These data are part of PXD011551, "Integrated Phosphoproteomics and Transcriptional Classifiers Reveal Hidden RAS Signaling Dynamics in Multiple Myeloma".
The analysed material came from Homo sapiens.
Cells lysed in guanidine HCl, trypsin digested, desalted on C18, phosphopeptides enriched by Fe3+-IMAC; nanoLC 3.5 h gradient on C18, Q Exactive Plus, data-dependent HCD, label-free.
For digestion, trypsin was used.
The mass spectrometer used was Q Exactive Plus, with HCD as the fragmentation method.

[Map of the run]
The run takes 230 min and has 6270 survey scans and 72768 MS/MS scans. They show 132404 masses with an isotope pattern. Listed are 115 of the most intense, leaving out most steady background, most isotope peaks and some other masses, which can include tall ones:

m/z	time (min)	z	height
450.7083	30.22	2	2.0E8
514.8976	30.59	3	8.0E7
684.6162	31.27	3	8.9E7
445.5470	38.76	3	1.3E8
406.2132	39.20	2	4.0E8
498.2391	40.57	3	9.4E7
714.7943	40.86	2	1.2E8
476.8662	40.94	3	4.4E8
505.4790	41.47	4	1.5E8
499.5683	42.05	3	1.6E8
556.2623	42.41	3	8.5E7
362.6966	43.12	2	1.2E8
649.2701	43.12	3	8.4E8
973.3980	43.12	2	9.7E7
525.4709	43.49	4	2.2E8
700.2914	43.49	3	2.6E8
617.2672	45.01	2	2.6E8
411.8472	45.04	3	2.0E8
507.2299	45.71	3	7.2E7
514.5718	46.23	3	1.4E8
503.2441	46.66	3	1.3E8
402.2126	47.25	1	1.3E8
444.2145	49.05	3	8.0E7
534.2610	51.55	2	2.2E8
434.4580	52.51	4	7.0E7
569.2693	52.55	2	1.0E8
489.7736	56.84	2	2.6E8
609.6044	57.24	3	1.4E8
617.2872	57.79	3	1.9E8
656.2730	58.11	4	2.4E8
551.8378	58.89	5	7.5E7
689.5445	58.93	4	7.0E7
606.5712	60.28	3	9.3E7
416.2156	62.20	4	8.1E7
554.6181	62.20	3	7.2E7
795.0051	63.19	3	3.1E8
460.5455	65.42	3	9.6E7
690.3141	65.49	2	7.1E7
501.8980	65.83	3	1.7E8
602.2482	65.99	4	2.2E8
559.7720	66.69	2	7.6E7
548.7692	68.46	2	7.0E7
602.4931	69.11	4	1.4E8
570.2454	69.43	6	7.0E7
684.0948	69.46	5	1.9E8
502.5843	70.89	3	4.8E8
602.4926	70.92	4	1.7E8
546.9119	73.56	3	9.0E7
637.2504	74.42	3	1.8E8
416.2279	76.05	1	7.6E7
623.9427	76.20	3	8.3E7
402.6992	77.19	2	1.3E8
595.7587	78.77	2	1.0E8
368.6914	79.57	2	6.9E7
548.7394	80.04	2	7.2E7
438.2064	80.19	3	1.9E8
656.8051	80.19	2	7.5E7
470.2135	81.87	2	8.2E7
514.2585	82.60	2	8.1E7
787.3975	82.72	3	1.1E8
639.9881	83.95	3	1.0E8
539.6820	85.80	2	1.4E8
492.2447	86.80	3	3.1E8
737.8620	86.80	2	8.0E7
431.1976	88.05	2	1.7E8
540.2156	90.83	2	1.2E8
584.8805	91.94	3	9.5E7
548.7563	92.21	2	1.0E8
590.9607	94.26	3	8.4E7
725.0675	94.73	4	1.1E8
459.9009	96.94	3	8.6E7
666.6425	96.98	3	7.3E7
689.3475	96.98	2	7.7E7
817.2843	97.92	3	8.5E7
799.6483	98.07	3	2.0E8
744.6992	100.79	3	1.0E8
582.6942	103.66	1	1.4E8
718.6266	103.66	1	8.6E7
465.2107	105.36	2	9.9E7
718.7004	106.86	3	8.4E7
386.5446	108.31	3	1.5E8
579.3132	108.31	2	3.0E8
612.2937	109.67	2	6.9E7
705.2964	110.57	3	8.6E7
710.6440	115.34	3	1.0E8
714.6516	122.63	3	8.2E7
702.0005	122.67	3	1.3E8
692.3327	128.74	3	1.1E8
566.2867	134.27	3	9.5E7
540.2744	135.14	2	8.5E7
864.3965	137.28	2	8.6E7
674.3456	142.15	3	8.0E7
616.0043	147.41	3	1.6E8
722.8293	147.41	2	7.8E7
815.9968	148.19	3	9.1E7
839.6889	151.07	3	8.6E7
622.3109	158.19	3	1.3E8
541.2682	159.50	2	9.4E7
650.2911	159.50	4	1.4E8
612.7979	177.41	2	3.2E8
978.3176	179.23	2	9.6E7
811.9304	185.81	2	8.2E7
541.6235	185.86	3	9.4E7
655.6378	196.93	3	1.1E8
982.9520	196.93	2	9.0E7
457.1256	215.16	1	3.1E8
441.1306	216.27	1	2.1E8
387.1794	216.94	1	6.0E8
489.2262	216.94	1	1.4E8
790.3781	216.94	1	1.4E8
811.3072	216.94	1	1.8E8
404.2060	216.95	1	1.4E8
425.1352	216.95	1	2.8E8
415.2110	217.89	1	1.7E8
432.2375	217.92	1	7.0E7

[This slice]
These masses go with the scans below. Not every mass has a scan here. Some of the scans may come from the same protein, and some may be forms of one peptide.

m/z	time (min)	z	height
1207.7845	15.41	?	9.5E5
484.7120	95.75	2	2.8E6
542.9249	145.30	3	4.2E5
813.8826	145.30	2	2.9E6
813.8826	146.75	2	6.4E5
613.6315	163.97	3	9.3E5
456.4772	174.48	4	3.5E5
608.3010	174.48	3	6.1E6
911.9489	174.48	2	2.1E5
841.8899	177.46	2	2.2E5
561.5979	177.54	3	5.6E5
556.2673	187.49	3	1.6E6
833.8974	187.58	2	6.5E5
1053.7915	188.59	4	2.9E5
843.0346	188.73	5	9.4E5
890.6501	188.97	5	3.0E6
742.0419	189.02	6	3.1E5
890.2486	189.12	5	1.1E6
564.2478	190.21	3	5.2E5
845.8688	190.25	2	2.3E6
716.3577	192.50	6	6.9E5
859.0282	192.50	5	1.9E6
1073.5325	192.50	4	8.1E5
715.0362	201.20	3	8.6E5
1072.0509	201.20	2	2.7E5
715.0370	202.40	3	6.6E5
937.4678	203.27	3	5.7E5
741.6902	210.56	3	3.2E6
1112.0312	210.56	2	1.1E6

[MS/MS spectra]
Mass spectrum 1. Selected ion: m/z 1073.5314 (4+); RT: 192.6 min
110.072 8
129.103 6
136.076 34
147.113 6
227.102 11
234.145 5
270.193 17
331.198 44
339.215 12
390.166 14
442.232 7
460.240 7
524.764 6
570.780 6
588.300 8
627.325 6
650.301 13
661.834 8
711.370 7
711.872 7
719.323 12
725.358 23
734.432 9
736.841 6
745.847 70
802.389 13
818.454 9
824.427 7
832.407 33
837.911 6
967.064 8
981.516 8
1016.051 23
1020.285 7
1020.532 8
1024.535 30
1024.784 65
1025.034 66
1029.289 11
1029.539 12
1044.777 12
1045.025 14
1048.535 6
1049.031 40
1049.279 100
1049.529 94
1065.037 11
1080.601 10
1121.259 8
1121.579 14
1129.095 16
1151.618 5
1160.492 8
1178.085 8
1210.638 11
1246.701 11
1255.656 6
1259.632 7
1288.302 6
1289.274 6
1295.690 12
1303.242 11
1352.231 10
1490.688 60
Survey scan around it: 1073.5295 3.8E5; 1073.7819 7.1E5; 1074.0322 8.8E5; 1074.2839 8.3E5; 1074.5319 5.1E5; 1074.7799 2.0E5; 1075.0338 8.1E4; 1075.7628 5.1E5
Assigned peaks:
imm(H): 110.072
y1-H2O: 129.103
imm(Y): 136.076
y1: 147.113
int(PE): 227.102
y2: 234.145
b2: 270.193
y3: 331.198
b3-H3PO4: 339.215
int(PEY): 390.166
y4-H2O: 442.232
y4: 460.240
y9++: 524.764
b11-H3PO4++: 570.780
y5: 588.300
b12-H3PO4++: 627.325
b5: 650.301
b6-H3PO4: 719.323
y6: 725.358
y13-H2O++: 736.841
y13++: 745.847
y14++: 802.389
y7: 824.427
b7-H3PO4: 832.407
y15++: 837.911
b19-H3PO4++: 1016.051
precursor-H3PO4++++: 1049.031
precursor-H3PO4++++ 13C: 1049.279
precursor-H3PO4++++ 13C2: 1049.529
b19++: 1065.037
b21-H3PO4++: 1129.095
b21++: 1178.085
b22-H3PO4++: 1210.638
b24-H3PO4++: 1295.690
b25-H3PO4++: 1352.231
y13: 1490.688
Match: RLS[Phospho]NVS[Phospho]LPGPGLSVPRPLQPEYVALPSEESHVHQEPSK (99%)
Source protein: Serine/threonine-protein kinase D3 (PRKD3, O94806)

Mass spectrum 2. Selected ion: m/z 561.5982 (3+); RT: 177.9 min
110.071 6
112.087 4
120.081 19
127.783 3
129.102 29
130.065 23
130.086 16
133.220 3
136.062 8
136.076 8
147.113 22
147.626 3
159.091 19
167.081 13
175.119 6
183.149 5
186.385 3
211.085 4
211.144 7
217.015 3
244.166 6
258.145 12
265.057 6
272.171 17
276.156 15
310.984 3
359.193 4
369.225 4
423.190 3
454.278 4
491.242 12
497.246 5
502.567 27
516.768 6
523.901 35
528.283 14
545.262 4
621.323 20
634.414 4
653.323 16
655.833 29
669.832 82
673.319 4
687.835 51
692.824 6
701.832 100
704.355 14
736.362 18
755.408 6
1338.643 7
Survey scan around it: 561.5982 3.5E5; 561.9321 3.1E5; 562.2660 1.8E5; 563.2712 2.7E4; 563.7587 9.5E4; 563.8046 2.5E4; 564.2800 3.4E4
Assigned peaks:
imm(R-NH3): 112.087
y1-H2O: 129.102
y1-NH3: 130.086
y1: 147.113
imm(W): 159.091
a2: 183.149
b2: 211.144
y2-H2O: 258.145
y2: 276.156
y3-CH4SO: 359.193
y3: 423.190
y8++: 516.768
y12+++: 523.901
y10-CH4SO++: 621.323
y10++: 653.323
y11-H3PO4++: 687.835
y12-H3PO4++: 736.362
y6-CH4SO: 755.408
Match: IPS[Phospho]WSGRPIWM[Oxidation]EK (95%)
Source protein: Serine/threonine-protein kinase D3 (PRKD3, O94806)

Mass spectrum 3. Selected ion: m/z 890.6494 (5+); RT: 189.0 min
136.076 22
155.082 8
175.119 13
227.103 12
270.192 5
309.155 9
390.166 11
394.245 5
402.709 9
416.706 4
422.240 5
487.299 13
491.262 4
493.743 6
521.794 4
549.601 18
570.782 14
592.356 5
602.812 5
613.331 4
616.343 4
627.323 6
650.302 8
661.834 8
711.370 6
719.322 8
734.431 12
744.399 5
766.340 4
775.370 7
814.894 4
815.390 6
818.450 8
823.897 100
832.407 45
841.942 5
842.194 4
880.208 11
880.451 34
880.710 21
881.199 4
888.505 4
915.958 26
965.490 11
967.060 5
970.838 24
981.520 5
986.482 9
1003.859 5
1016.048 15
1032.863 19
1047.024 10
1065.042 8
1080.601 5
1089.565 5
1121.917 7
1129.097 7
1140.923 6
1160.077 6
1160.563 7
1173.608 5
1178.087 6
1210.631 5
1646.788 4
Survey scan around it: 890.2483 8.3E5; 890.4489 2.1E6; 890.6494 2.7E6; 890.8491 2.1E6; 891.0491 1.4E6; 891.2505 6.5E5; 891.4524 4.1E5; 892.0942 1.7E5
Assigned peaks:
imm(Y): 136.076
int(PG): 155.082
y1: 175.119
int(PE): 227.103
b2: 270.192
int(PGPG): 309.155
int(PEY): 390.166
b7-H3PO4++: 416.706
int(PGPGL): 422.240
y4: 487.299
b9-H3PO4++: 493.743
y14+++: 549.601
b11-H3PO4++: 570.782
int(PRPLQ): 592.356
y10++: 602.812
y5: 616.343
b12-H3PO4++: 627.323
b5: 650.302
b6-H3PO4: 719.322
y6: 744.399
y13++: 775.370
y14-H2O++: 814.894
y14-NH3++: 815.390
y14++: 823.897
b7-H3PO4: 832.407
y16++: 915.958
y17++: 965.490
y25+++: 970.838
b9-H3PO4: 986.482
y26+++: 1003.859
b19-H3PO4++: 1016.048
y27+++: 1032.863
y18++: 1047.024
b19++: 1065.042
y29+++: 1089.565
y30+++: 1121.917
b21-H3PO4++: 1129.097
y31+++: 1140.923
y20++: 1160.077
b21++: 1178.087
b22-H3PO4++: 1210.631
y14: 1646.788
Match: RLS[Phospho]NVS[Phospho]LPGPGLSVPRPLQPEYVALPSEESHVHQEPSKR isolated at M+2 (99%)
Source protein: Serine/threonine-protein kinase D3 (PRKD3, O94806)

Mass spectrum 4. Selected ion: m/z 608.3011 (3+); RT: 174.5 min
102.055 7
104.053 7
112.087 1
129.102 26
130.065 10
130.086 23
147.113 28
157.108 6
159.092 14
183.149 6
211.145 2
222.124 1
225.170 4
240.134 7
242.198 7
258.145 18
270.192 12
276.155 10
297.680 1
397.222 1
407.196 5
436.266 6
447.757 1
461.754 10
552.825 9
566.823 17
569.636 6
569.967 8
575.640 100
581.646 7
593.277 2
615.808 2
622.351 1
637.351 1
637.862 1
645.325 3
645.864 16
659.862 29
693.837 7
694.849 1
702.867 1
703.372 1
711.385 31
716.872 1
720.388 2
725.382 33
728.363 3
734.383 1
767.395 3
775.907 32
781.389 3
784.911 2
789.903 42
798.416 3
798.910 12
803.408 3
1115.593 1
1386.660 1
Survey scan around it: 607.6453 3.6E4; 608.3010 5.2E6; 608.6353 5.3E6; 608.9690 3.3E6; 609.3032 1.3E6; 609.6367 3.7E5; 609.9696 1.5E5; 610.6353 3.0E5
Assigned peaks:
imm(E): 102.055
imm(M): 104.053
imm(R-NH3): 112.087
y1-H2O: 129.102
y1-NH3: 130.086
y1: 147.113
imm(W): 159.092
int(IP-CO): 183.149
int(IP): 211.145
a2: 242.198
y2-H2O: 258.145
b2: 270.192
y2: 276.155
int(PIW): 397.222
y3: 407.196
b4-H3PO4: 436.266
b8-H3PO4++: 461.754
b10-H3PO4++: 566.823
precursor-H3PO4+++: 575.640
y4: 593.277
b10++: 615.808
b5-H3PO4: 622.351
y10++: 645.325
b11-H3PO4++: 659.862
b12-H3PO4++: 725.382
y12-H3PO4++: 728.363
y13-H3PO4++: 784.911
b13-H3PO4++: 789.903
y6: 803.408
Match: RIPS[Phospho]WSGRPIWMEK (98%)
Source protein: Serine/threonine-protein kinase D3 (PRKD3, O94806)

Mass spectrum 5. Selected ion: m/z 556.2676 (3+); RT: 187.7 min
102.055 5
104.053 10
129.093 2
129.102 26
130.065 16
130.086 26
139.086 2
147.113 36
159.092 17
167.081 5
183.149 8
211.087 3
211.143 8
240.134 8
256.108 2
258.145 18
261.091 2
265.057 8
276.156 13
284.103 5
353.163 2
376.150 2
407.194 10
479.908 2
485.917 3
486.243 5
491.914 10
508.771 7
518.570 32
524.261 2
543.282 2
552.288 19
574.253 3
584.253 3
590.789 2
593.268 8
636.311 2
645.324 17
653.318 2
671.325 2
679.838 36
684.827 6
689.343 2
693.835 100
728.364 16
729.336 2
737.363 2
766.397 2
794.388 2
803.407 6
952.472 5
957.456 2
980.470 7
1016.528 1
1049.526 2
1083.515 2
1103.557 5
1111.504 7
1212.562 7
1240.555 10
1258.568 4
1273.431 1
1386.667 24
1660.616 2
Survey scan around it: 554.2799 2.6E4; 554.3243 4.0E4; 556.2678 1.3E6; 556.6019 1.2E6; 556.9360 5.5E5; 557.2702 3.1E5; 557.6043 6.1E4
Relative to scan 2, the neutral mass is about 15.99 Da lighter. The peaks in common include that scan's b2, y1 and y2. Shifted by that mass, divided by the ion's charge: scan 2's y3 to 407.194, y8++ to 508.771, y10++ to 645.324, y12+++ to 518.570.
Assigned peaks:
imm(E): 102.055
imm(M): 104.053
y1-H2O: 129.102
y1-NH3: 130.086
y1: 147.113
imm(W): 159.092
a2: 183.149
b2: 211.143
y2-H2O: 258.145
int(ME): 261.091
int(PS[Phospho]): 265.057
y2: 276.156
y3: 407.194
y8++: 508.771
y12+++: 518.570
y9-H2O++: 543.282
y9++: 552.288
y4: 593.268
y10-H2O++: 636.311
y10++: 645.324
y11-H3PO4++: 679.838
y5-NH3: 689.343
y12-H3PO4++: 728.364
b7-H3PO4: 766.397
y6: 803.407
y8: 1016.528
y9: 1103.557
Match: IPS[Phospho]WSGRPIWMEK (99%)
Source protein: Serine/threonine-protein kinase D3 (PRKD3, O94806)

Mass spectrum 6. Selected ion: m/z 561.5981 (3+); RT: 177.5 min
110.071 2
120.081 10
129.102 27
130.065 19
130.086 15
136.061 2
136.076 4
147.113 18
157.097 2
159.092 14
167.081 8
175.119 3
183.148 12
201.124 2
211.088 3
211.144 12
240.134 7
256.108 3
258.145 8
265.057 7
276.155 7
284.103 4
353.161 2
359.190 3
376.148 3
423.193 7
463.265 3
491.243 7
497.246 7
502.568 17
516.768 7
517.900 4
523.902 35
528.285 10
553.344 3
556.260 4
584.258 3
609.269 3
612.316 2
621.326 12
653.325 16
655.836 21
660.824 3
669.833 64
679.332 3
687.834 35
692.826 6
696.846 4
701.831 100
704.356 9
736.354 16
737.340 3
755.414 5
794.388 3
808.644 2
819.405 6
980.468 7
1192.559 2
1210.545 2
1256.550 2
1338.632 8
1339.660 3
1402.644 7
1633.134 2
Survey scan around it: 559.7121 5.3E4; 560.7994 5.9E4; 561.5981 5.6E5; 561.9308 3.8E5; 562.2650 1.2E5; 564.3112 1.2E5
Same precursor as scan 2 and at about the same time. The peaks in common include scan 2's b2, y1, y2, y3, y8++, y10++ and y12+++.
Assigned peaks:
y1-H2O: 129.102
y1-NH3: 130.086
y1: 147.113
imm(W): 159.092
a2: 183.148
b2: 211.144
y2-H2O: 258.145
y2: 276.155
y3-CH4SO: 359.190
y3: 423.193
y8++: 516.768
y12+++: 523.902
y4: 609.269
y10-CH4SO++: 621.326
y10++: 653.325
y11-H3PO4++: 687.834
y12-H3PO4++: 736.354
y6-CH4SO: 755.414
y6: 819.405
Match: IPS[Phospho]WSGRPIWM[Oxidation]EK (98%)
Source protein: Serine/threonine-protein kinase D3 (PRKD3, O94806)

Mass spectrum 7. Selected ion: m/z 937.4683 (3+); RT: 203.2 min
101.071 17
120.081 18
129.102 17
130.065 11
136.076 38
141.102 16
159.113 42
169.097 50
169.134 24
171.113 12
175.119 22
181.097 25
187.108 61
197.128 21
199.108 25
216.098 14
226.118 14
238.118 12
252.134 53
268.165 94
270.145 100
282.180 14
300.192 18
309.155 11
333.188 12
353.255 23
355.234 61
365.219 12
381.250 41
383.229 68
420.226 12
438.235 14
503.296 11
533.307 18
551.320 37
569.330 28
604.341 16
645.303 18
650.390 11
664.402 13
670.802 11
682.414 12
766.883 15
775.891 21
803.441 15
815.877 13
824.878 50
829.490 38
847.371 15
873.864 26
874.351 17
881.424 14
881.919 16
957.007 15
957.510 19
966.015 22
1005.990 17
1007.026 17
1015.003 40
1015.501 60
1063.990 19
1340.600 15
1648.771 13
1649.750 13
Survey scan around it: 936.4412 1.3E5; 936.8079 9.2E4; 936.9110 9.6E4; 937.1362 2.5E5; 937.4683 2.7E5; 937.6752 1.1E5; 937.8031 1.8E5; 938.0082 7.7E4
Assigned peaks:
a2: 159.113
b2-H2O: 169.097
y1: 175.119
b2: 187.108
int(PTA-H2O): 252.134
int(PAV): 268.165
int(PTA): 270.145
b3-H2O: 282.180
b3: 300.192
y3: 333.188
int(IPAV): 381.250
int(LPTA): 383.229
y5: 503.296
b6-H2O: 551.320
b6: 569.330
y6: 604.341
b7-H2O: 664.402
y12++: 670.802
b7: 682.414
y16-H3PO4++: 824.878
y8: 829.490
y16++: 873.864
y17-H3PO4++: 881.424
y17-H3PO4++ 13C: 881.919
y20-H3PO4++: 1015.003
y20-H3PO4++ 13C: 1015.501
y20++: 1063.990
y12: 1340.600
Match: SVLPTAIPAVLPAAS[Phospho]PC[Carbamidomethyl]SS[Phospho]PKTGLSAR isolated at M+2 (70%); alternatively SVLPTAIPAVLPAAS[Phospho]PC[Carbamidomethyl]S[Phospho]SPKTGLSAR isolated at M+2 (15%)
Source protein: Serine/threonine-protein kinase D3 (PRKD3, O94806)

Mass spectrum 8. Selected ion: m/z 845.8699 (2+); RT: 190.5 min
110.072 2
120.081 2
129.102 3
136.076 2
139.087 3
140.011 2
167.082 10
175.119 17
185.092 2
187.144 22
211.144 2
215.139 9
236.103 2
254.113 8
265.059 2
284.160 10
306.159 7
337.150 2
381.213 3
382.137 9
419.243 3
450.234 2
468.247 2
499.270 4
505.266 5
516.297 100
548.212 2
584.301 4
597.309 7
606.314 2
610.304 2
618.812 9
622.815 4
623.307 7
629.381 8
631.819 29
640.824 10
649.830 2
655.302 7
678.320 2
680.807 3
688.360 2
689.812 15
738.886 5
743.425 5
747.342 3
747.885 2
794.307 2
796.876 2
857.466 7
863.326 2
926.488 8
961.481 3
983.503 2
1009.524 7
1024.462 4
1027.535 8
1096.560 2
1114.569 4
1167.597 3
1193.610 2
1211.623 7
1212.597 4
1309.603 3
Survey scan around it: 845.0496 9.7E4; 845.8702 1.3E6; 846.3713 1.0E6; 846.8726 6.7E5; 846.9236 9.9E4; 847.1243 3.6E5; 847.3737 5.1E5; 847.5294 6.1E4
Assigned peaks:
int(PS-H2O): 167.082
y1: 175.119
int(PS): 185.092
a2: 187.144
int(IP): 211.144
b2: 215.139
int(S[Phospho]P): 265.059
b3-H3PO4: 284.160
y2: 306.159
b4-H3PO4: 381.213
b3: 382.137
y3: 419.243
b5-H3PO4: 468.247
y4-NH3: 499.270
y4: 516.297
b5-H2O: 548.212
y11-H3PO4++: 606.314
y5: 629.381
y11++: 655.302
y12-H3PO4++: 689.812
y6: 743.425
precursor-H3PO4++: 796.876
y7: 857.466
y8-H3PO4: 926.488
y8: 1024.462
y9-H3PO4: 1027.535
y10-H3PO4: 1114.569
y11-H3PO4: 1211.623
y11: 1309.603
Match: TIS[Phospho]PSTS[Phospho]NNIPLMR (98%)
Source protein: Serine/threonine-protein kinase D3 (PRKD3, O94806) (or a close relative)

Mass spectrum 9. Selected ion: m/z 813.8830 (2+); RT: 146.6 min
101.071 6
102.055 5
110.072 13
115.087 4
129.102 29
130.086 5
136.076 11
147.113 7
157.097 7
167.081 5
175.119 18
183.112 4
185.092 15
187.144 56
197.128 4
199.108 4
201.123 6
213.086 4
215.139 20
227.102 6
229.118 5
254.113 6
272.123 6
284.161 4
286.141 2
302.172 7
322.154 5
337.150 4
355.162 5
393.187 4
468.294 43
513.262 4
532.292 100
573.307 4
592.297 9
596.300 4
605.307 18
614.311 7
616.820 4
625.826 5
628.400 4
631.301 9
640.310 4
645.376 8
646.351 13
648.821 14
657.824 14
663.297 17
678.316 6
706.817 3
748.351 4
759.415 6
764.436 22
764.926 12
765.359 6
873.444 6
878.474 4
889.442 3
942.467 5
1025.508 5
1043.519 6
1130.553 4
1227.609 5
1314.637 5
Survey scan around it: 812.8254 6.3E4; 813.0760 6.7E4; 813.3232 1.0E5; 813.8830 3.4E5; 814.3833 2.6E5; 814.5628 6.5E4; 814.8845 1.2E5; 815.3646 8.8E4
Assigned peaks:
int(SP-CO): 157.097
int(SP-H2O): 167.081
y1: 175.119
int(IS-H2O): 183.112
int(SP): 185.092
a2: 187.144
b2-H2O: 197.128
int(IS): 201.123
b2: 215.139
int(SPS-H2O): 254.113
int(SPS): 272.123
b3-H2O: 284.161
int(PST): 286.141
b3: 302.172
y2: 322.154
y4-CH4SO: 468.294
y4: 532.292
y11-H3PO4++: 614.311
y11-CH4SO++: 631.301
y5: 645.376
y12-H3PO4++: 657.824
y11++: 663.297
y12++: 706.817
y6: 759.415
y10-H3PO4: 1130.553
y11-H3PO4: 1227.609
y12-H3PO4: 1314.637
Match: TISPSTS[Phospho]NNIPLM[Oxidation]R (80%); alternatively TISPST[Phospho]SNNIPLM[Oxidation]R (15%)
Source protein: Serine/threonine-protein kinase D3 (PRKD3, O94806) (or a close relative)

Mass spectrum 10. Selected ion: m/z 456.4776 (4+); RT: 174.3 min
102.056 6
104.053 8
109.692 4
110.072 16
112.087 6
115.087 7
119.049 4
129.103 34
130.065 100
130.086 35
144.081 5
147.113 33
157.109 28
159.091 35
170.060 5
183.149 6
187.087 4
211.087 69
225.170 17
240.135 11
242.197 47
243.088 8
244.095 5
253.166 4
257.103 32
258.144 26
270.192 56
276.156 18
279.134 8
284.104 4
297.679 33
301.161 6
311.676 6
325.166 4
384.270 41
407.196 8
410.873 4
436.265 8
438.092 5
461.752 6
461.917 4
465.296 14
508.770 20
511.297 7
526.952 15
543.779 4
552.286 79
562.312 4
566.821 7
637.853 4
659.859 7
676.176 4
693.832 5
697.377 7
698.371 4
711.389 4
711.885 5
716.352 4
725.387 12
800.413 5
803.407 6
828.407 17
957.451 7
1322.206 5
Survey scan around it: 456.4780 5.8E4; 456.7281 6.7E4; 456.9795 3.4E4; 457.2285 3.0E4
Same neutral mass as scan 4, at another charge and at about the same time. Shared peaks include that scan's b2, y1, y2, y3 and y6.
Assigned peaks:
imm(E): 102.056
imm(M): 104.053
imm(R-NH3): 112.087
y1-H2O: 129.103
y1-NH3: 130.086
y1: 147.113
imm(W): 159.091
a2: 242.197
b2-NH3: 253.166
y2-H2O: 258.144
b2: 270.192
y2: 276.156
int(SGR): 301.161
b5-H3PO4++: 311.676
y3: 407.196
b10+++: 410.873
b4-H3PO4: 436.265
b8-H3PO4++: 461.752
y8++: 508.770
y9-NH3++: 543.779
y9++: 552.286
b10-H3PO4++: 566.821
b11-H3PO4++: 659.859
b12-H3PO4++: 725.387
y6: 803.407
Match: RIPS[Phospho]WSGRPIWMEK (98%)
Source protein: Serine/threonine-protein kinase D3 (PRKD3, O94806)

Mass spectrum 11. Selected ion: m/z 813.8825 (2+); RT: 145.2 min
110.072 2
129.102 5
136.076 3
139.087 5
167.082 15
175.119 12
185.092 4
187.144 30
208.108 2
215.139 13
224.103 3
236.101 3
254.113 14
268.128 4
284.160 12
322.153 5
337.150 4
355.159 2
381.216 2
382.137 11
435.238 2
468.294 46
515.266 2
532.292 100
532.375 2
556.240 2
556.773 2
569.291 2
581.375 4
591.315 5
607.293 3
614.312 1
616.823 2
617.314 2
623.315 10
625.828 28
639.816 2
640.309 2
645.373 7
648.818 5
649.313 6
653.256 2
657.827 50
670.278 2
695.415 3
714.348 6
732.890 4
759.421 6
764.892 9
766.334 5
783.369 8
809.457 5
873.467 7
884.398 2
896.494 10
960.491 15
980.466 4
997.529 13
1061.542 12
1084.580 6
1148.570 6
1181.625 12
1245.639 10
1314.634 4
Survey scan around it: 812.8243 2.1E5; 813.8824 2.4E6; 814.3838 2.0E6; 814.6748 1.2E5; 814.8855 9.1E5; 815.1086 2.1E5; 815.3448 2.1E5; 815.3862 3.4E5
Compared with scan 8, the neutral mass is about 63.97 Da lighter. Recurring here: scan 8's b2, b3 and y1. Moved by the same mass, divided by the ion's charge: that scan's y8 to 960.491, y11 to 1245.639, y11++ to 623.315.
Assigned peaks:
int(PS-H2O): 167.082
y1: 175.119
int(PS): 185.092
a2: 187.144
b2: 215.139
b3-H3PO4: 284.160
y2: 322.153
b4-H3PO4: 381.216
b3: 382.137
y3: 435.238
y4-CH4SO: 468.294
y4-NH3: 515.266
y4: 532.292
b6-H3PO4: 569.291
y5-CH4SO: 581.375
y11-CH4SO++: 591.315
y11-H2O++: 614.312
y11++: 623.315
y5: 645.373
y12-H3PO4++: 657.827
y6-CH4SO: 695.415
y6: 759.421
precursor-H3PO4++: 764.892
y7: 873.467
b9-H3PO4: 884.398
y8-CH4SO: 896.494
y8: 960.491
y9: 1061.542
y10-CH4SO: 1084.580
y10: 1148.570
y11-CH4SO: 1181.625
y11: 1245.639
y12-H3PO4: 1314.634
Match: TIS[Phospho]PSTSNNIPLM[Oxidation]R (99%)
Source protein: Serine/threonine-protein kinase D3 (PRKD3, O94806) (or a close relative)

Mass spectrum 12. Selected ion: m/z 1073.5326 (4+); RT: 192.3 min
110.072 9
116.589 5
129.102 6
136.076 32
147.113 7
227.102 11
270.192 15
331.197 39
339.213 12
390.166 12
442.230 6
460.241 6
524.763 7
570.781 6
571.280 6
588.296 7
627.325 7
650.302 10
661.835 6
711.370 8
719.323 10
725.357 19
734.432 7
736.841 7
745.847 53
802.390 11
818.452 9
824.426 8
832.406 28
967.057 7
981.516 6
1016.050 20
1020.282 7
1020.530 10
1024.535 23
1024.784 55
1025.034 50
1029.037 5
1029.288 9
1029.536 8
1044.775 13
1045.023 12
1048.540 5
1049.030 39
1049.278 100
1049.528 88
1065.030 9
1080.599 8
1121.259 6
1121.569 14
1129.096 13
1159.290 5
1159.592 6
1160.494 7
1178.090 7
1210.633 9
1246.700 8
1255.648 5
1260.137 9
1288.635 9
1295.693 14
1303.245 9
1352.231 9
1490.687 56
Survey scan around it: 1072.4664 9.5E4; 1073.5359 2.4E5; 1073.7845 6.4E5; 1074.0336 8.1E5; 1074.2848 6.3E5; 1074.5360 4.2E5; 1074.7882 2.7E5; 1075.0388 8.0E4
The same precursor as scan 1 and at about the same time. Shared peaks include scan 1's y4, y5, y6, y7, y9++, y13, y13++ and y14++.
Assigned peaks:
imm(H): 110.072
y1-H2O: 129.102
imm(Y): 136.076
y1: 147.113
int(PE): 227.102
b2: 270.192
y3: 331.197
b3-H3PO4: 339.213
int(PEY): 390.166
y4-H2O: 442.230
y4: 460.241
y9++: 524.763
b11-H3PO4++: 570.781
b11-H3PO4++ 13C: 571.280
y5: 588.296
b12-H3PO4++: 627.325
b5: 650.302
b6-H3PO4: 719.323
y6: 725.357
y13-H2O++: 736.841
y13++: 745.847
y14++: 802.390
y7: 824.426
b7-H3PO4: 832.406
b19-H3PO4++: 1016.050
precursor-H3PO4++++: 1049.030
precursor-H3PO4++++ 13C: 1049.278
precursor-H3PO4++++ 13C2: 1049.528
b19++: 1065.030
b21-H3PO4++: 1129.096
b21++: 1178.090
b22-H3PO4++: 1210.633
b25-H3PO4++: 1352.231
y13: 1490.687
Match: RLS[Phospho]NVS[Phospho]LPGPGLSVPRPLQPEYVALPSEESHVHQEPSK (99%)
Source protein: Serine/threonine-protein kinase D3 (PRKD3, O94806)

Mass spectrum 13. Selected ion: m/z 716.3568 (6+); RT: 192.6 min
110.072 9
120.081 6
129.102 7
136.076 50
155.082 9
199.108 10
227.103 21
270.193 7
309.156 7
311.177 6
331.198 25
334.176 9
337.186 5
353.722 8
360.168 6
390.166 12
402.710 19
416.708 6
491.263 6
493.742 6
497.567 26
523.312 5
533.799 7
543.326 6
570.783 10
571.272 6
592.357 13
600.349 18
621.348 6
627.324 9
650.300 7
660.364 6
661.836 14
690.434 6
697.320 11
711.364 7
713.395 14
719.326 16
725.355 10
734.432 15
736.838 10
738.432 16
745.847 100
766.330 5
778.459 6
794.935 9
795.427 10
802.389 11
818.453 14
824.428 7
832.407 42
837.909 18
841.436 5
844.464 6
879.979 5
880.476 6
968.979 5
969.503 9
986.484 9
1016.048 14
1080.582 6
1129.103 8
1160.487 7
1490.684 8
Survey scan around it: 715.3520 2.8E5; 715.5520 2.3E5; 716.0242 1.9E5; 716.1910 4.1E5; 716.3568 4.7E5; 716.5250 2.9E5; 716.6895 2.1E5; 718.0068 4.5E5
Assigned peaks:
imm(H): 110.072
y1-H2O: 129.102
imm(Y): 136.076
int(PG): 155.082
int(PE-CO): 199.108
int(PE): 227.103
b2: 270.193
int(PGPG): 309.156
y3: 331.198
int(YVA): 334.176
b6-H3PO4++: 360.168
int(PEY): 390.166
b7-H3PO4++: 416.708
b9-H3PO4++: 493.742
y13+++: 497.567
b11-H3PO4++: 570.783
y5-NH3: 571.272
int(PRPLQ): 592.357
b12-H3PO4++: 627.324
b5: 650.300
y12++: 697.320
b6-H3PO4: 719.326
y6: 725.355
y13-H2O++: 736.838
y13++: 745.847
y14++: 802.389
y7: 824.428
b7-H3PO4: 832.407
y15++: 837.909
y17++: 968.979
b9-H3PO4: 986.484
b19-H3PO4++: 1016.048
b21-H3PO4++: 1129.103
y13: 1490.684
Match: RLS[Phospho]NVS[Phospho]LPGPGLSVPRPLQPEYVALPSEESHVHQEPSK isolated at M+2 (90%)
Source protein: Serine/threonine-protein kinase D3 (PRKD3, O94806)

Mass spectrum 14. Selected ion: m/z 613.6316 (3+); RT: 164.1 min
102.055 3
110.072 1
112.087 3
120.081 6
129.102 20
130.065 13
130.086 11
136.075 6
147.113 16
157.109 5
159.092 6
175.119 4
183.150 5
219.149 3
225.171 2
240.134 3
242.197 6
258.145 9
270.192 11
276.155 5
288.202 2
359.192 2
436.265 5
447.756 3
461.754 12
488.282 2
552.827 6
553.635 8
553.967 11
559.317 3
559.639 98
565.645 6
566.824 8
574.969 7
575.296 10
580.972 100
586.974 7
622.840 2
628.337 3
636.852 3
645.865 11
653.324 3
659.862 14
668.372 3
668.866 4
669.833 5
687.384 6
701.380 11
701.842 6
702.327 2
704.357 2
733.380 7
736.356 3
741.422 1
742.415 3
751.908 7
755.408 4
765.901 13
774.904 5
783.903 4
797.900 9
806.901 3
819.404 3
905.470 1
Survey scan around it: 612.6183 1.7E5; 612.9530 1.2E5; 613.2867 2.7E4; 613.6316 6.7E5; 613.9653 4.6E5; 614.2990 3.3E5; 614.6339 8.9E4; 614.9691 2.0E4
Against scan 4, this peptide measures about 15.99 Da heavier. Recurring here: scan 4's b2, y1 and y2. Moved by the same mass, divided by the ion's charge: that scan's y6 to 819.404, y10++ to 653.324.
Assigned peaks:
imm(E): 102.055
imm(R-NH3): 112.087
y1-H2O: 129.102
y1-NH3: 130.086
y1: 147.113
imm(W): 159.092
b3-H2O++: 175.119
a2: 242.197
y2-H2O: 258.145
b2: 270.192
y2: 276.155
y3-CH4SO: 359.192
b4-H3PO4: 436.265
b8-H3PO4++: 461.754
b10-H3PO4++: 566.824
precursor-H3PO4+++: 580.972
y10++: 653.324
b11-H3PO4++: 659.862
b12-H3PO4++: 733.380
y12-H3PO4++: 736.356
y6-CH4SO: 755.408
b13-H3PO4++: 797.900
y6: 819.404
Match: RIPS[Phospho]WSGRPIWM[Oxidation]EK (95%)
Source protein: Serine/threonine-protein kinase D3 (PRKD3, O94806)

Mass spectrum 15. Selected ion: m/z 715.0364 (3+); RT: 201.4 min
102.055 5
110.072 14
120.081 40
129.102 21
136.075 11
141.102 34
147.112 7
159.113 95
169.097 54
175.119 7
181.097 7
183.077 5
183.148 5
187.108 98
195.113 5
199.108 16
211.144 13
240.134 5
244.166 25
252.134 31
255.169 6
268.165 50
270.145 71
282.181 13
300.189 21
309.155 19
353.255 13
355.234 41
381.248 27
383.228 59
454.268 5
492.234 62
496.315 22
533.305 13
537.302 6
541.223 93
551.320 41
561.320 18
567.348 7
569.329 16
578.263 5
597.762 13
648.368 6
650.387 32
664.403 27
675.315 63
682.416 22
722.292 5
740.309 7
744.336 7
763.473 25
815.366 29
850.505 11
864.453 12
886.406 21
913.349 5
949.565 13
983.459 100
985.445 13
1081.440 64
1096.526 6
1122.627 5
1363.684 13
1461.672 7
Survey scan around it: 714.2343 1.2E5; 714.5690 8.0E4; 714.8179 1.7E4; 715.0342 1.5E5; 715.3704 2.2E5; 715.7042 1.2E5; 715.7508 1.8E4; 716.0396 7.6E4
Assigned peaks:
y1-H2O: 129.102
y1: 147.112
a2: 159.113
b2-H2O: 169.097
int(PT-H2O): 181.097
int(LP-CO): 183.148
b2: 187.108
int(PT): 199.108
int(LP): 211.144
int(PAA): 240.134
y2: 244.166
int(PTA-H2O): 252.134
int(PAV): 268.165
int(PTA): 270.145
b3-H2O: 282.181
b3: 300.189
int(IPAV): 381.248
int(LPTA): 383.228
y10-H3PO4++: 492.234
y10++: 541.223
b6-H2O: 551.320
b6: 569.329
y5: 578.263
y11++: 597.762
b7-H2O: 664.403
y6: 675.315
b7: 682.416
y7-H3PO4: 744.336
y8-H3PO4: 815.366
b9: 850.505
y9-H3PO4: 886.406
y8: 913.349
b10: 949.565
y10-H3PO4: 983.459
y10: 1081.440
y14-H3PO4: 1363.684
y14: 1461.672
Match: SVLPTAIPAVLPAAS[Phospho]PC[Carbamidomethyl]SSPK (99%)
Source protein: Serine/threonine-protein kinase D3 (PRKD3, O94806)

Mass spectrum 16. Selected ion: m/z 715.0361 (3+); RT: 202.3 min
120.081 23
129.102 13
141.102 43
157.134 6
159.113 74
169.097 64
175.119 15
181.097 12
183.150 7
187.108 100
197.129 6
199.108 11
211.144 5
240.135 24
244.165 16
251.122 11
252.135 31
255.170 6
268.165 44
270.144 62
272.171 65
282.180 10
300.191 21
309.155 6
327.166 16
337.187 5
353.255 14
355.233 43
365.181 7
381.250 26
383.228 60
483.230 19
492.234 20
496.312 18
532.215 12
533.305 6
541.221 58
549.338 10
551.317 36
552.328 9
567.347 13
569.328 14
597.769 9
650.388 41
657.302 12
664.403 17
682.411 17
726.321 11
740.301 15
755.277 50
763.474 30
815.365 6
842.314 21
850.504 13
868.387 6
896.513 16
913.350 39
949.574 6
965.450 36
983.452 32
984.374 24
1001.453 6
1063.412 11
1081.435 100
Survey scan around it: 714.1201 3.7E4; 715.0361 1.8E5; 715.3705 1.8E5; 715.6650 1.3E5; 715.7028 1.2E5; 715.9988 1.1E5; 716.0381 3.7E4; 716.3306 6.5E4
The same precursor as scan 15. A modification may sit on another residue here, which would move the fragments between the two sites. Shared peaks include scan 15's b7, b9, b10, y2, y8, y10, y10++ and y11++.
Assigned peaks:
y1-H2O: 129.102
a2: 159.113
b2-H2O: 169.097
int(PT-H2O): 181.097
int(LP-CO): 183.150
b2: 187.108
int(PT): 199.108
int(LP): 211.144
int(PAA): 240.135
y2: 244.165
int(PTA-H2O): 252.135
int(PAV): 268.165
int(PTA): 270.144
b3-H2O: 282.180
b3: 300.191
int(PAAS): 327.166
int(IPAV): 381.250
int(LPTA): 383.228
y10-H3PO4++: 492.234
y10-H2O++: 532.215
y10++: 541.221
int(PAVLPA): 549.338
b6-H2O: 551.317
b6: 569.328
y11++: 597.769
y6-H3PO4: 657.302
b7-H2O: 664.403
b7: 682.411
y6: 755.277
y8-H3PO4: 815.365
y7: 842.314
b9: 850.504
y8: 913.350
b10: 949.574
y10-H3PO4: 983.452
y9: 984.374
y10-H2O: 1063.412
y10: 1081.435
Match: SVLPTAIPAVLPAASPC[Carbamidomethyl]SS[Phospho]PK (80%); alternatively SVLPTAIPAVLPAASPC[Carbamidomethyl]S[Phospho]SPK (15%)
Source protein: Serine/threonine-protein kinase D3 (PRKD3, O94806)

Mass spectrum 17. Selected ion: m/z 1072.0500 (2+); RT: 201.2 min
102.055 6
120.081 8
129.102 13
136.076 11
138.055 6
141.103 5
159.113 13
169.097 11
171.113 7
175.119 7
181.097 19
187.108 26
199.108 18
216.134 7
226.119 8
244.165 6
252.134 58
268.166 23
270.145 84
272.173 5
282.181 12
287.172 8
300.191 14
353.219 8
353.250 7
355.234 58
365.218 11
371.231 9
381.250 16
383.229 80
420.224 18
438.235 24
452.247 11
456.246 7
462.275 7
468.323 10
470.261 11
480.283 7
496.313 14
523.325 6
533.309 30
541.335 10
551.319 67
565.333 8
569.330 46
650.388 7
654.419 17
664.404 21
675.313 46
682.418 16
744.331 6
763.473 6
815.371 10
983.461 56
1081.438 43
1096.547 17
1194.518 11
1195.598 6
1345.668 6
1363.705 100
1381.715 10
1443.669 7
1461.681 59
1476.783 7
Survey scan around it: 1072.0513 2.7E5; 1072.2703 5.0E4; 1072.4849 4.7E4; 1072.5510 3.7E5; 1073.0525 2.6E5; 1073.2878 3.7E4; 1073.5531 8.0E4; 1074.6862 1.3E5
Same neutral mass as scan 15, at another charge and at about the same time. Shared peaks include that scan's b2, b3, b6, b7, y2, y6, y10 and y14.
Assigned peaks:
y1-H2O: 129.102
a2: 159.113
b2-H2O: 169.097
int(AV): 171.113
int(PT-H2O): 181.097
b2: 187.108
int(PT): 199.108
y2: 244.165
int(PTA-H2O): 252.134
int(PAV): 268.166
int(PTA): 270.145
b3-H2O: 282.181
b3: 300.191
int(AIPA): 353.219
int(IPAV): 381.250
int(LPTA): 383.229
b5-H2O: 480.283
a6: 541.335
b6-H2O: 551.319
b6: 569.330
a7: 654.419
b7-H2O: 664.404
y6: 675.313
b7: 682.418
y7-H3PO4: 744.331
y8-H3PO4: 815.371
y10-H3PO4: 983.461
y10: 1081.438
y11-H3PO4: 1096.547
y11: 1194.518
y14-H3PO4: 1363.705
y14-H2O: 1443.669
y14: 1461.681
y15-H3PO4: 1476.783
Match: SVLPTAIPAVLPAAS[Phospho]PC[Carbamidomethyl]SSPK (99%)
Source protein: Serine/threonine-protein kinase D3 (PRKD3, O94806)

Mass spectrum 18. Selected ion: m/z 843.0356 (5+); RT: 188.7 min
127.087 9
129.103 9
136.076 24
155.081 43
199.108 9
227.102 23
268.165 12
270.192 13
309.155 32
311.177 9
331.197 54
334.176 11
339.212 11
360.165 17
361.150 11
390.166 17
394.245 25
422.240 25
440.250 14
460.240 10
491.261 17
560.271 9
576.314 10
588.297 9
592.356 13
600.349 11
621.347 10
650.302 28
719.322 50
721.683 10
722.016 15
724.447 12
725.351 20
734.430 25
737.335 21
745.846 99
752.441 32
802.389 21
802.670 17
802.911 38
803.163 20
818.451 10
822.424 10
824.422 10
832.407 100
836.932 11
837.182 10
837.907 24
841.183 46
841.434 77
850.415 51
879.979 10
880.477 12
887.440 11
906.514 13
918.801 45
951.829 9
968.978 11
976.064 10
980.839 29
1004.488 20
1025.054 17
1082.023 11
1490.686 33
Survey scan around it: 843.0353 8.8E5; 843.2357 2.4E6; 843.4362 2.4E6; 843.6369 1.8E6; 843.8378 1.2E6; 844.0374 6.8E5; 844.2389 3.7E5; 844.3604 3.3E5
Relative to scan 1, this peptide measures about 79.95 Da lighter. The peaks in common include that scan's y4, y5, y6, y7, y13, y13++, y14++ and y15++. Shifted by that mass, divided by the ion's charge: scan 1's b19++ to 1025.054.
Assigned peaks:
b2-NH3++: 127.087
y1-H2O: 129.103
imm(Y): 136.076
int(PG): 155.081
int(PE-CO): 199.108
int(PE): 227.102
int(LPG): 268.165
b2: 270.192
int(PGPG): 309.155
y3: 331.197
int(YVA): 334.176
b3-H3PO4: 339.212
b6-H2O++: 360.165
int(PEY): 390.166
int(PGPGL): 422.240
y4: 460.240
int(PEYVA): 560.271
y5: 588.297
int(PRPLQ): 592.356
b5: 650.302
b6-H2O: 719.322
y19+++: 721.683
y19+++ 13C: 722.016
y6: 725.351
b6: 737.335
y13++: 745.846
b7-H3PO4: 752.441
y14++: 802.389
a7: 822.424
y7: 824.422
b7-H2O: 832.407
y15++: 837.907
b7: 850.415
y16++: 887.440
b9-H3PO4: 906.514
y24+++: 918.801
y25+++: 951.829
y17++: 968.978
b19-H3PO4++: 976.064
y26+++: 980.839
b9: 1004.488
b19++: 1025.054
y19++: 1082.023
y13: 1490.686
Match: RLS[Phospho]NVSLPGPGLSVPRPLQPEYVALPSEESHVHQEPSK (99%)
Source protein: Serine/threonine-protein kinase D3 (PRKD3, O94806)

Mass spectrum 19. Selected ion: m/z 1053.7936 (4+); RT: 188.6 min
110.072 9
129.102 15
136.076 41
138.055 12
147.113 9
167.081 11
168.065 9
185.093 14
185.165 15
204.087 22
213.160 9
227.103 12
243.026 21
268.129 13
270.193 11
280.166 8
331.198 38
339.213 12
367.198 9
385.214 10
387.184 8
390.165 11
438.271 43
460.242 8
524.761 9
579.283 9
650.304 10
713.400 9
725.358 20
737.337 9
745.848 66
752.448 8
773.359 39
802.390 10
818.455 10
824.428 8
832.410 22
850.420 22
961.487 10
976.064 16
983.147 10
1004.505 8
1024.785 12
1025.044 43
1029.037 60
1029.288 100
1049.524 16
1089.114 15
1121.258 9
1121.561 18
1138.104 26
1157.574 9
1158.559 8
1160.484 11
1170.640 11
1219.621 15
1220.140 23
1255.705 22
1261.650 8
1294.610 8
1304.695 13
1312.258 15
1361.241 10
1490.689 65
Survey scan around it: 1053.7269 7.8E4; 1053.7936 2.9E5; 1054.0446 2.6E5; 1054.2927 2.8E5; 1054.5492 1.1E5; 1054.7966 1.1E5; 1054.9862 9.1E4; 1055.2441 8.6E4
Assigned peaks:
imm(H): 110.072
y1-H2O: 129.102
imm(Y): 136.076
y1: 147.113
int(PS-H2O): 167.081
int(PS): 185.093
int(PE): 227.103
b2: 270.193
y3: 331.198
b3-H3PO4: 339.213
int(PEY): 390.165
y4: 460.242
y9++: 524.761
b5: 650.304
y6: 725.358
b6: 737.337
y13++: 745.848
b7-H3PO4: 752.448
y14++: 802.390
y7: 824.428
b7-H2O: 832.410
b7: 850.420
y8: 961.487
b19-H3PO4++: 976.064
b19++: 1025.044
precursor-H3PO4++++: 1029.037
precursor-H3PO4++++ 13C: 1029.288
b21-H3PO4++: 1089.114
b21++: 1138.104
b11: 1158.559
b22-H3PO4++: 1170.640
b24-H3PO4++: 1255.705
b24++: 1304.695
b25++: 1361.241
y13: 1490.689
Match: RLS[Phospho]NVSLPGPGLSVPRPLQPEYVALPSEESHVHQEPSK isolated at M+1 (98%)
Source protein: Serine/threonine-protein kinase D3 (PRKD3, O94806)

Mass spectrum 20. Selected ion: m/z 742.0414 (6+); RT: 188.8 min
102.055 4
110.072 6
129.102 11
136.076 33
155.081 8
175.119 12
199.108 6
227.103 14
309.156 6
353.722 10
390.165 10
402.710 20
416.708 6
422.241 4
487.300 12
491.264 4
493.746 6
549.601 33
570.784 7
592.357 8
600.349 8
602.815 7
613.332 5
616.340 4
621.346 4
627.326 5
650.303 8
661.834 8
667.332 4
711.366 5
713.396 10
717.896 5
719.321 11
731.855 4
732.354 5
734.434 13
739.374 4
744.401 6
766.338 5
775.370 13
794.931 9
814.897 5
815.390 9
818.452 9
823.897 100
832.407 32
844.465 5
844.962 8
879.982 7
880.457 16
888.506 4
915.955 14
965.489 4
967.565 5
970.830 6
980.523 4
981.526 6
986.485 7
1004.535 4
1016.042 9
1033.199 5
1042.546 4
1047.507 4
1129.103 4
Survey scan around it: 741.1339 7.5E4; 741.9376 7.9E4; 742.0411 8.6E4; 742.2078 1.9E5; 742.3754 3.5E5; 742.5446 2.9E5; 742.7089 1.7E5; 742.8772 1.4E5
Against scan 12, this peptide measures about 156.10 Da heavier. Recurring here: that scan's b5. Shifted by that mass, divided by the ion's charge: scan 12's y3 to 487.300 (y4 here), y4 to 616.340 (y5 here), y5 to 744.401 (y6 here), y7 to 980.523 (y8 here), y9++ to 602.815 (y10++ here).
Assigned peaks:
imm(E): 102.055
imm(H): 110.072
imm(Y): 136.076
int(PG): 155.081
y1: 175.119
int(PE-CO): 199.108
int(PE): 227.103
int(PGPG): 309.156
int(PEY): 390.165
b7-H3PO4++: 416.708
int(PGPGL): 422.241
y4: 487.300
b9-H3PO4++: 493.746
y14+++: 549.601
b11-H3PO4++: 570.784
int(PRPLQ): 592.357
y10++: 602.815
y5: 616.340
b12-H3PO4++: 627.326
b5: 650.303
y11++: 667.332
b6-H3PO4: 719.321
y12++: 731.855
y12++ 13C: 732.354
y6: 744.401
y13++: 775.370
y14-H2O++: 814.897
y14-NH3++: 815.390
y14++: 823.897
b7-H3PO4: 832.407
y16++: 915.955
y17++: 965.489
y25+++: 970.830
y8: 980.523
b9-H3PO4: 986.485
b19-H3PO4++: 1016.042
b21-H3PO4++: 1129.103
Match: RLS[Phospho]NVS[Phospho]LPGPGLSVPRPLQPEYVALPSEESHVHQEPSKR (99%)
Source protein: Serine/threonine-protein kinase D3 (PRKD3, O94806)

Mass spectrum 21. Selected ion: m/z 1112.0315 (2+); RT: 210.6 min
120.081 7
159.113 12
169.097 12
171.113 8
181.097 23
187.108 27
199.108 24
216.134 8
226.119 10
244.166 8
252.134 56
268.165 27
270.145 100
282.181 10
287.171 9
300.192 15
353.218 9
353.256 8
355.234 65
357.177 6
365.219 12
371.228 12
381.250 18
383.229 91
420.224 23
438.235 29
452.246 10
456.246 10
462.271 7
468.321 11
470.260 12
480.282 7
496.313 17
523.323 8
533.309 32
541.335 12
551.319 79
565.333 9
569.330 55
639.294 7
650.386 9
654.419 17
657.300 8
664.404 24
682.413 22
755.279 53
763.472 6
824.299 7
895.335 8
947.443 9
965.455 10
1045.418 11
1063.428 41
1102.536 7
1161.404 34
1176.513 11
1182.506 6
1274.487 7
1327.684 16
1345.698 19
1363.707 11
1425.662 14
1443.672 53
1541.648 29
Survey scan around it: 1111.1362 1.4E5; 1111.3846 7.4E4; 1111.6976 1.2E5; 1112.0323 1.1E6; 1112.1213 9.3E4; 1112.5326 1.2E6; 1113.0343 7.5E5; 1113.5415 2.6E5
Relative to scan 15, the neutral mass is about 79.96 Da heavier. The peaks in common include that scan's b2, b3, b6, b7 and y2. Shifted by that mass: scan 15's y6 to 755.279, y10 to 1161.404, y14 to 1541.648.
Assigned peaks:
a2: 159.113
b2-H2O: 169.097
b2: 187.108
y2: 244.166
int(PTA-H2O): 252.134
int(PAV): 268.165
int(PTA): 270.145
b3-H2O: 282.181
b3: 300.192
int(AIPA): 353.218
int(IPAV): 381.250
int(LPTA): 383.229
b5-H2O: 480.282
a6: 541.335
b6-H2O: 551.319
b6: 569.330
a7: 654.419
y6-H3PO4: 657.300
b7-H2O: 664.404
b7: 682.413
y6: 755.279
y7-H3PO4: 824.299
y8-H3PO4: 895.335
y10-H3PO4: 1063.428
y10: 1161.404
y11-H3PO4: 1176.513
y11: 1274.487
y14-H3PO4: 1443.672
y14: 1541.648
Match: SVLPTAIPAVLPAAS[Phospho]PC[Carbamidomethyl]SS[Phospho]PK (80%); alternatively SVLPTAIPAVLPAAS[Phospho]PC[Carbamidomethyl]S[Phospho]SPK (20%)
Source protein: Serine/threonine-protein kinase D3 (PRKD3, O94806)

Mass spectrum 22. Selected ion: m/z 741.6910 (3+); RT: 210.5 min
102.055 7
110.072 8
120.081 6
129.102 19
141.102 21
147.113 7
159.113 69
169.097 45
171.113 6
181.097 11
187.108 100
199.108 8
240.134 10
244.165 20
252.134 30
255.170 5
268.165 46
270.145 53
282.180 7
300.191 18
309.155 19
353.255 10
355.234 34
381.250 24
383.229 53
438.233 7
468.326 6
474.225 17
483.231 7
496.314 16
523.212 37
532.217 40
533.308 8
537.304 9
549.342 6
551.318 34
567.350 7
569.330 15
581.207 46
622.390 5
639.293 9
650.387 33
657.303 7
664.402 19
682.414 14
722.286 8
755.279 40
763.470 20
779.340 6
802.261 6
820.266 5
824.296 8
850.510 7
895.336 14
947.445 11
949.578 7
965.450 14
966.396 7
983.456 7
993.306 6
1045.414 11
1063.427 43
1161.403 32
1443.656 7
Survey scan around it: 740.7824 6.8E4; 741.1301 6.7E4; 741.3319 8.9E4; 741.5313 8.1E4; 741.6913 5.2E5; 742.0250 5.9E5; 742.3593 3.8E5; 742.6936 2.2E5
Against scan 15, this peptide measures about 79.96 Da heavier. The peaks in common include that scan's b2, b3, b6, b7, b9, b10, y1 and y2. Moved by the same mass, divided by the ion's charge: that scan's y6 to 755.279, y8 to 993.306, y10 to 1161.403, y10++ to 581.207.
Assigned peaks:
y1-H2O: 129.102
y1: 147.113
a2: 159.113
b2-H2O: 169.097
int(AV): 171.113
int(PT-H2O): 181.097
b2: 187.108
int(PT): 199.108
int(PAA): 240.134
y2: 244.165
int(PTA-H2O): 252.134
int(PAV): 268.165
int(PTA): 270.145
b3-H2O: 282.180
b3: 300.191
int(IPAV): 381.250
int(LPTA): 383.229
y10-H3PO4++: 532.217
int(PAVLPA): 549.342
b6-H2O: 551.318
b6: 569.330
y10++: 581.207
y6-H3PO4: 657.303
b7-H2O: 664.402
b7: 682.414
y6: 755.279
y7-H3PO4: 824.296
b9: 850.510
y8-H3PO4: 895.336
b10: 949.578
y8: 993.306
y10-H3PO4: 1063.427
y10: 1161.403
Match: SVLPTAIPAVLPAAS[Phospho]PC[Carbamidomethyl]SS[Phospho]PK (85%); alternatively SVLPTAIPAVLPAAS[Phospho]PC[Carbamidomethyl]S[Phospho]SPK (15%)
Source protein: Serine/threonine-protein kinase D3 (PRKD3, O94806)

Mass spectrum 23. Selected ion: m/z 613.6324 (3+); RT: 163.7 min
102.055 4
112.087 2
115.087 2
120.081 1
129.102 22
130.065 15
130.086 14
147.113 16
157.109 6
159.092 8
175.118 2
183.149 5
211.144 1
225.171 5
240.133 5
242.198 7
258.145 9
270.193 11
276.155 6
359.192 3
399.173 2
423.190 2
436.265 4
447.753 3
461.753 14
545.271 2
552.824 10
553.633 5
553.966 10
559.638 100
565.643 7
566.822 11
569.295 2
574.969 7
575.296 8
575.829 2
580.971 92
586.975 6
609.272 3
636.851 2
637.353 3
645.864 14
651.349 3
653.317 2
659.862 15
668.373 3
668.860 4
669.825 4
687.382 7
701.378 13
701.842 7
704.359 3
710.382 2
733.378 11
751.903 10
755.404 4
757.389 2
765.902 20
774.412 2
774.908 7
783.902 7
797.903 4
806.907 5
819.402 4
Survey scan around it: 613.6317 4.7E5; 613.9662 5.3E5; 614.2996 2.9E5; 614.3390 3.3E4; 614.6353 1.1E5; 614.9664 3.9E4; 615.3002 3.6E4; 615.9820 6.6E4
Same precursor as scan 14 and at about the same time. Recurring here: that scan's b2, y1, y2, y6 and y10++.
Assigned peaks:
imm(E): 102.055
imm(R-NH3): 112.087
y1-H2O: 129.102
y1-NH3: 130.086
y1: 147.113
imm(W): 159.092
b3-H2O++: 175.118
a2: 242.198
y2-H2O: 258.145
b2: 270.193
y2: 276.155
y3-CH4SO: 359.192
y3: 423.190
b4-H3PO4: 436.265
b8-H3PO4++: 461.753
y4-CH4SO: 545.271
b10-H3PO4++: 566.822
precursor-H3PO4+++: 580.971
y4: 609.272
y10++: 653.317
b11-H3PO4++: 659.862
b12-H3PO4++: 733.378
y6-CH4SO: 755.404
b13-H3PO4++: 797.903
y6: 819.402
Match: RIPS[Phospho]WSGRPIWM[Oxidation]EK (85%); alternatively RIPSWS[Phospho]GRPIWM[Oxidation]EK (10%)
Source protein: Serine/threonine-protein kinase D3 (PRKD3, O94806)

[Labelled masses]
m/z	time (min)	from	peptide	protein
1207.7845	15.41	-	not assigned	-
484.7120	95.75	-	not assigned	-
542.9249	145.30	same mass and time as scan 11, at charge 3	TIS[Phospho]PSTSNNIPLM[Oxidation]R	PRKD3 (or a close relative)
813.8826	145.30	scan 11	TIS[Phospho]PSTSNNIPLM[Oxidation]R	PRKD3 (or a close relative)
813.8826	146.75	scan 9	TISPSTS[Phospho]NNIPLM[Oxidation]R (site uncertain)	PRKD3 (or a close relative)
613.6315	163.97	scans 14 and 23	RIPS[Phospho]WSGRPIWM[Oxidation]EK	PRKD3
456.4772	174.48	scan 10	RIPS[Phospho]WSGRPIWMEK	PRKD3
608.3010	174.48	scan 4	RIPS[Phospho]WSGRPIWMEK	PRKD3
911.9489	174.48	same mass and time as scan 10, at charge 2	RIPS[Phospho]WSGRPIWMEK	PRKD3
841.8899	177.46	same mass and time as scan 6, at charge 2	IPS[Phospho]WSGRPIWM[Oxidation]EK	PRKD3
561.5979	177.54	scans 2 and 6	IPS[Phospho]WSGRPIWM[Oxidation]EK	PRKD3
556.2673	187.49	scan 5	IPS[Phospho]WSGRPIWMEK	PRKD3
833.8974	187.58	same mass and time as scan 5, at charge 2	IPS[Phospho]WSGRPIWMEK	PRKD3
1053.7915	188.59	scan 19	RLS[Phospho]NVSLPGPGLSVPRPLQPEYVALPSEESHVHQEPSK isolated at M+1	PRKD3
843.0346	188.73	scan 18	RLS[Phospho]NVSLPGPGLSVPRPLQPEYVALPSEESHVHQEPSK	PRKD3
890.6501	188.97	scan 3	RLS[Phospho]NVS[Phospho]LPGPGLSVPRPLQPEYVALPSEESHVHQEPSKR isolated at M+2	PRKD3
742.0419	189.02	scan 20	RLS[Phospho]NVS[Phospho]LPGPGLSVPRPLQPEYVALPSEESHVHQEPSKR	PRKD3
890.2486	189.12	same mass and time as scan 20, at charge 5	RLS[Phospho]NVS[Phospho]LPGPGLSVPRPLQPEYVALPSEESHVHQEPSKR	PRKD3
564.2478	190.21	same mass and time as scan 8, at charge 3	TIS[Phospho]PSTS[Phospho]NNIPLMR	PRKD3 (or a close relative)
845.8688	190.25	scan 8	TIS[Phospho]PSTS[Phospho]NNIPLMR	PRKD3 (or a close relative)
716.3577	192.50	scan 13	RLS[Phospho]NVS[Phospho]LPGPGLSVPRPLQPEYVALPSEESHVHQEPSK isolated at M+2	PRKD3
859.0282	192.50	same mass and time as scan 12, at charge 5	RLS[Phospho]NVS[Phospho]LPGPGLSVPRPLQPEYVALPSEESHVHQEPSK	PRKD3
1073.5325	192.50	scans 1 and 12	RLS[Phospho]NVS[Phospho]LPGPGLSVPRPLQPEYVALPSEESHVHQEPSK	PRKD3
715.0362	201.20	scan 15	SVLPTAIPAVLPAAS[Phospho]PC[Carbamidomethyl]SSPK	PRKD3
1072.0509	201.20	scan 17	SVLPTAIPAVLPAAS[Phospho]PC[Carbamidomethyl]SSPK	PRKD3
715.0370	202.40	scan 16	SVLPTAIPAVLPAASPC[Carbamidomethyl]SS[Phospho]PK (site uncertain)	PRKD3
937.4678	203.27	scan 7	SVLPTAIPAVLPAAS[Phospho]PC[Carbamidomethyl]SS[Phospho]PKTGLSAR isolated at M+2 (site uncertain)	PRKD3
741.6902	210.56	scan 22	SVLPTAIPAVLPAAS[Phospho]PC[Carbamidomethyl]SS[Phospho]PK (site uncertain)	PRKD3
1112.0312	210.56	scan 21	SVLPTAIPAVLPAAS[Phospho]PC[Carbamidomethyl]SS[Phospho]PK (site uncertain)	PRKD3

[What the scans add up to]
- Scans 1, 2, 3, 4, 5, 6, 7, 8, 9, 10, 11, 12, 13, 14, 15, 16, 17, 18, 19, 20, 21, 22 and 23: 7 peptides of Serine/threonine-protein kinase D3 (PRKD3, O94806). These scans cover residues 13-39, 211-262 and 389-402 of its 890 residues. 1 of the peptides could also come from a close relative.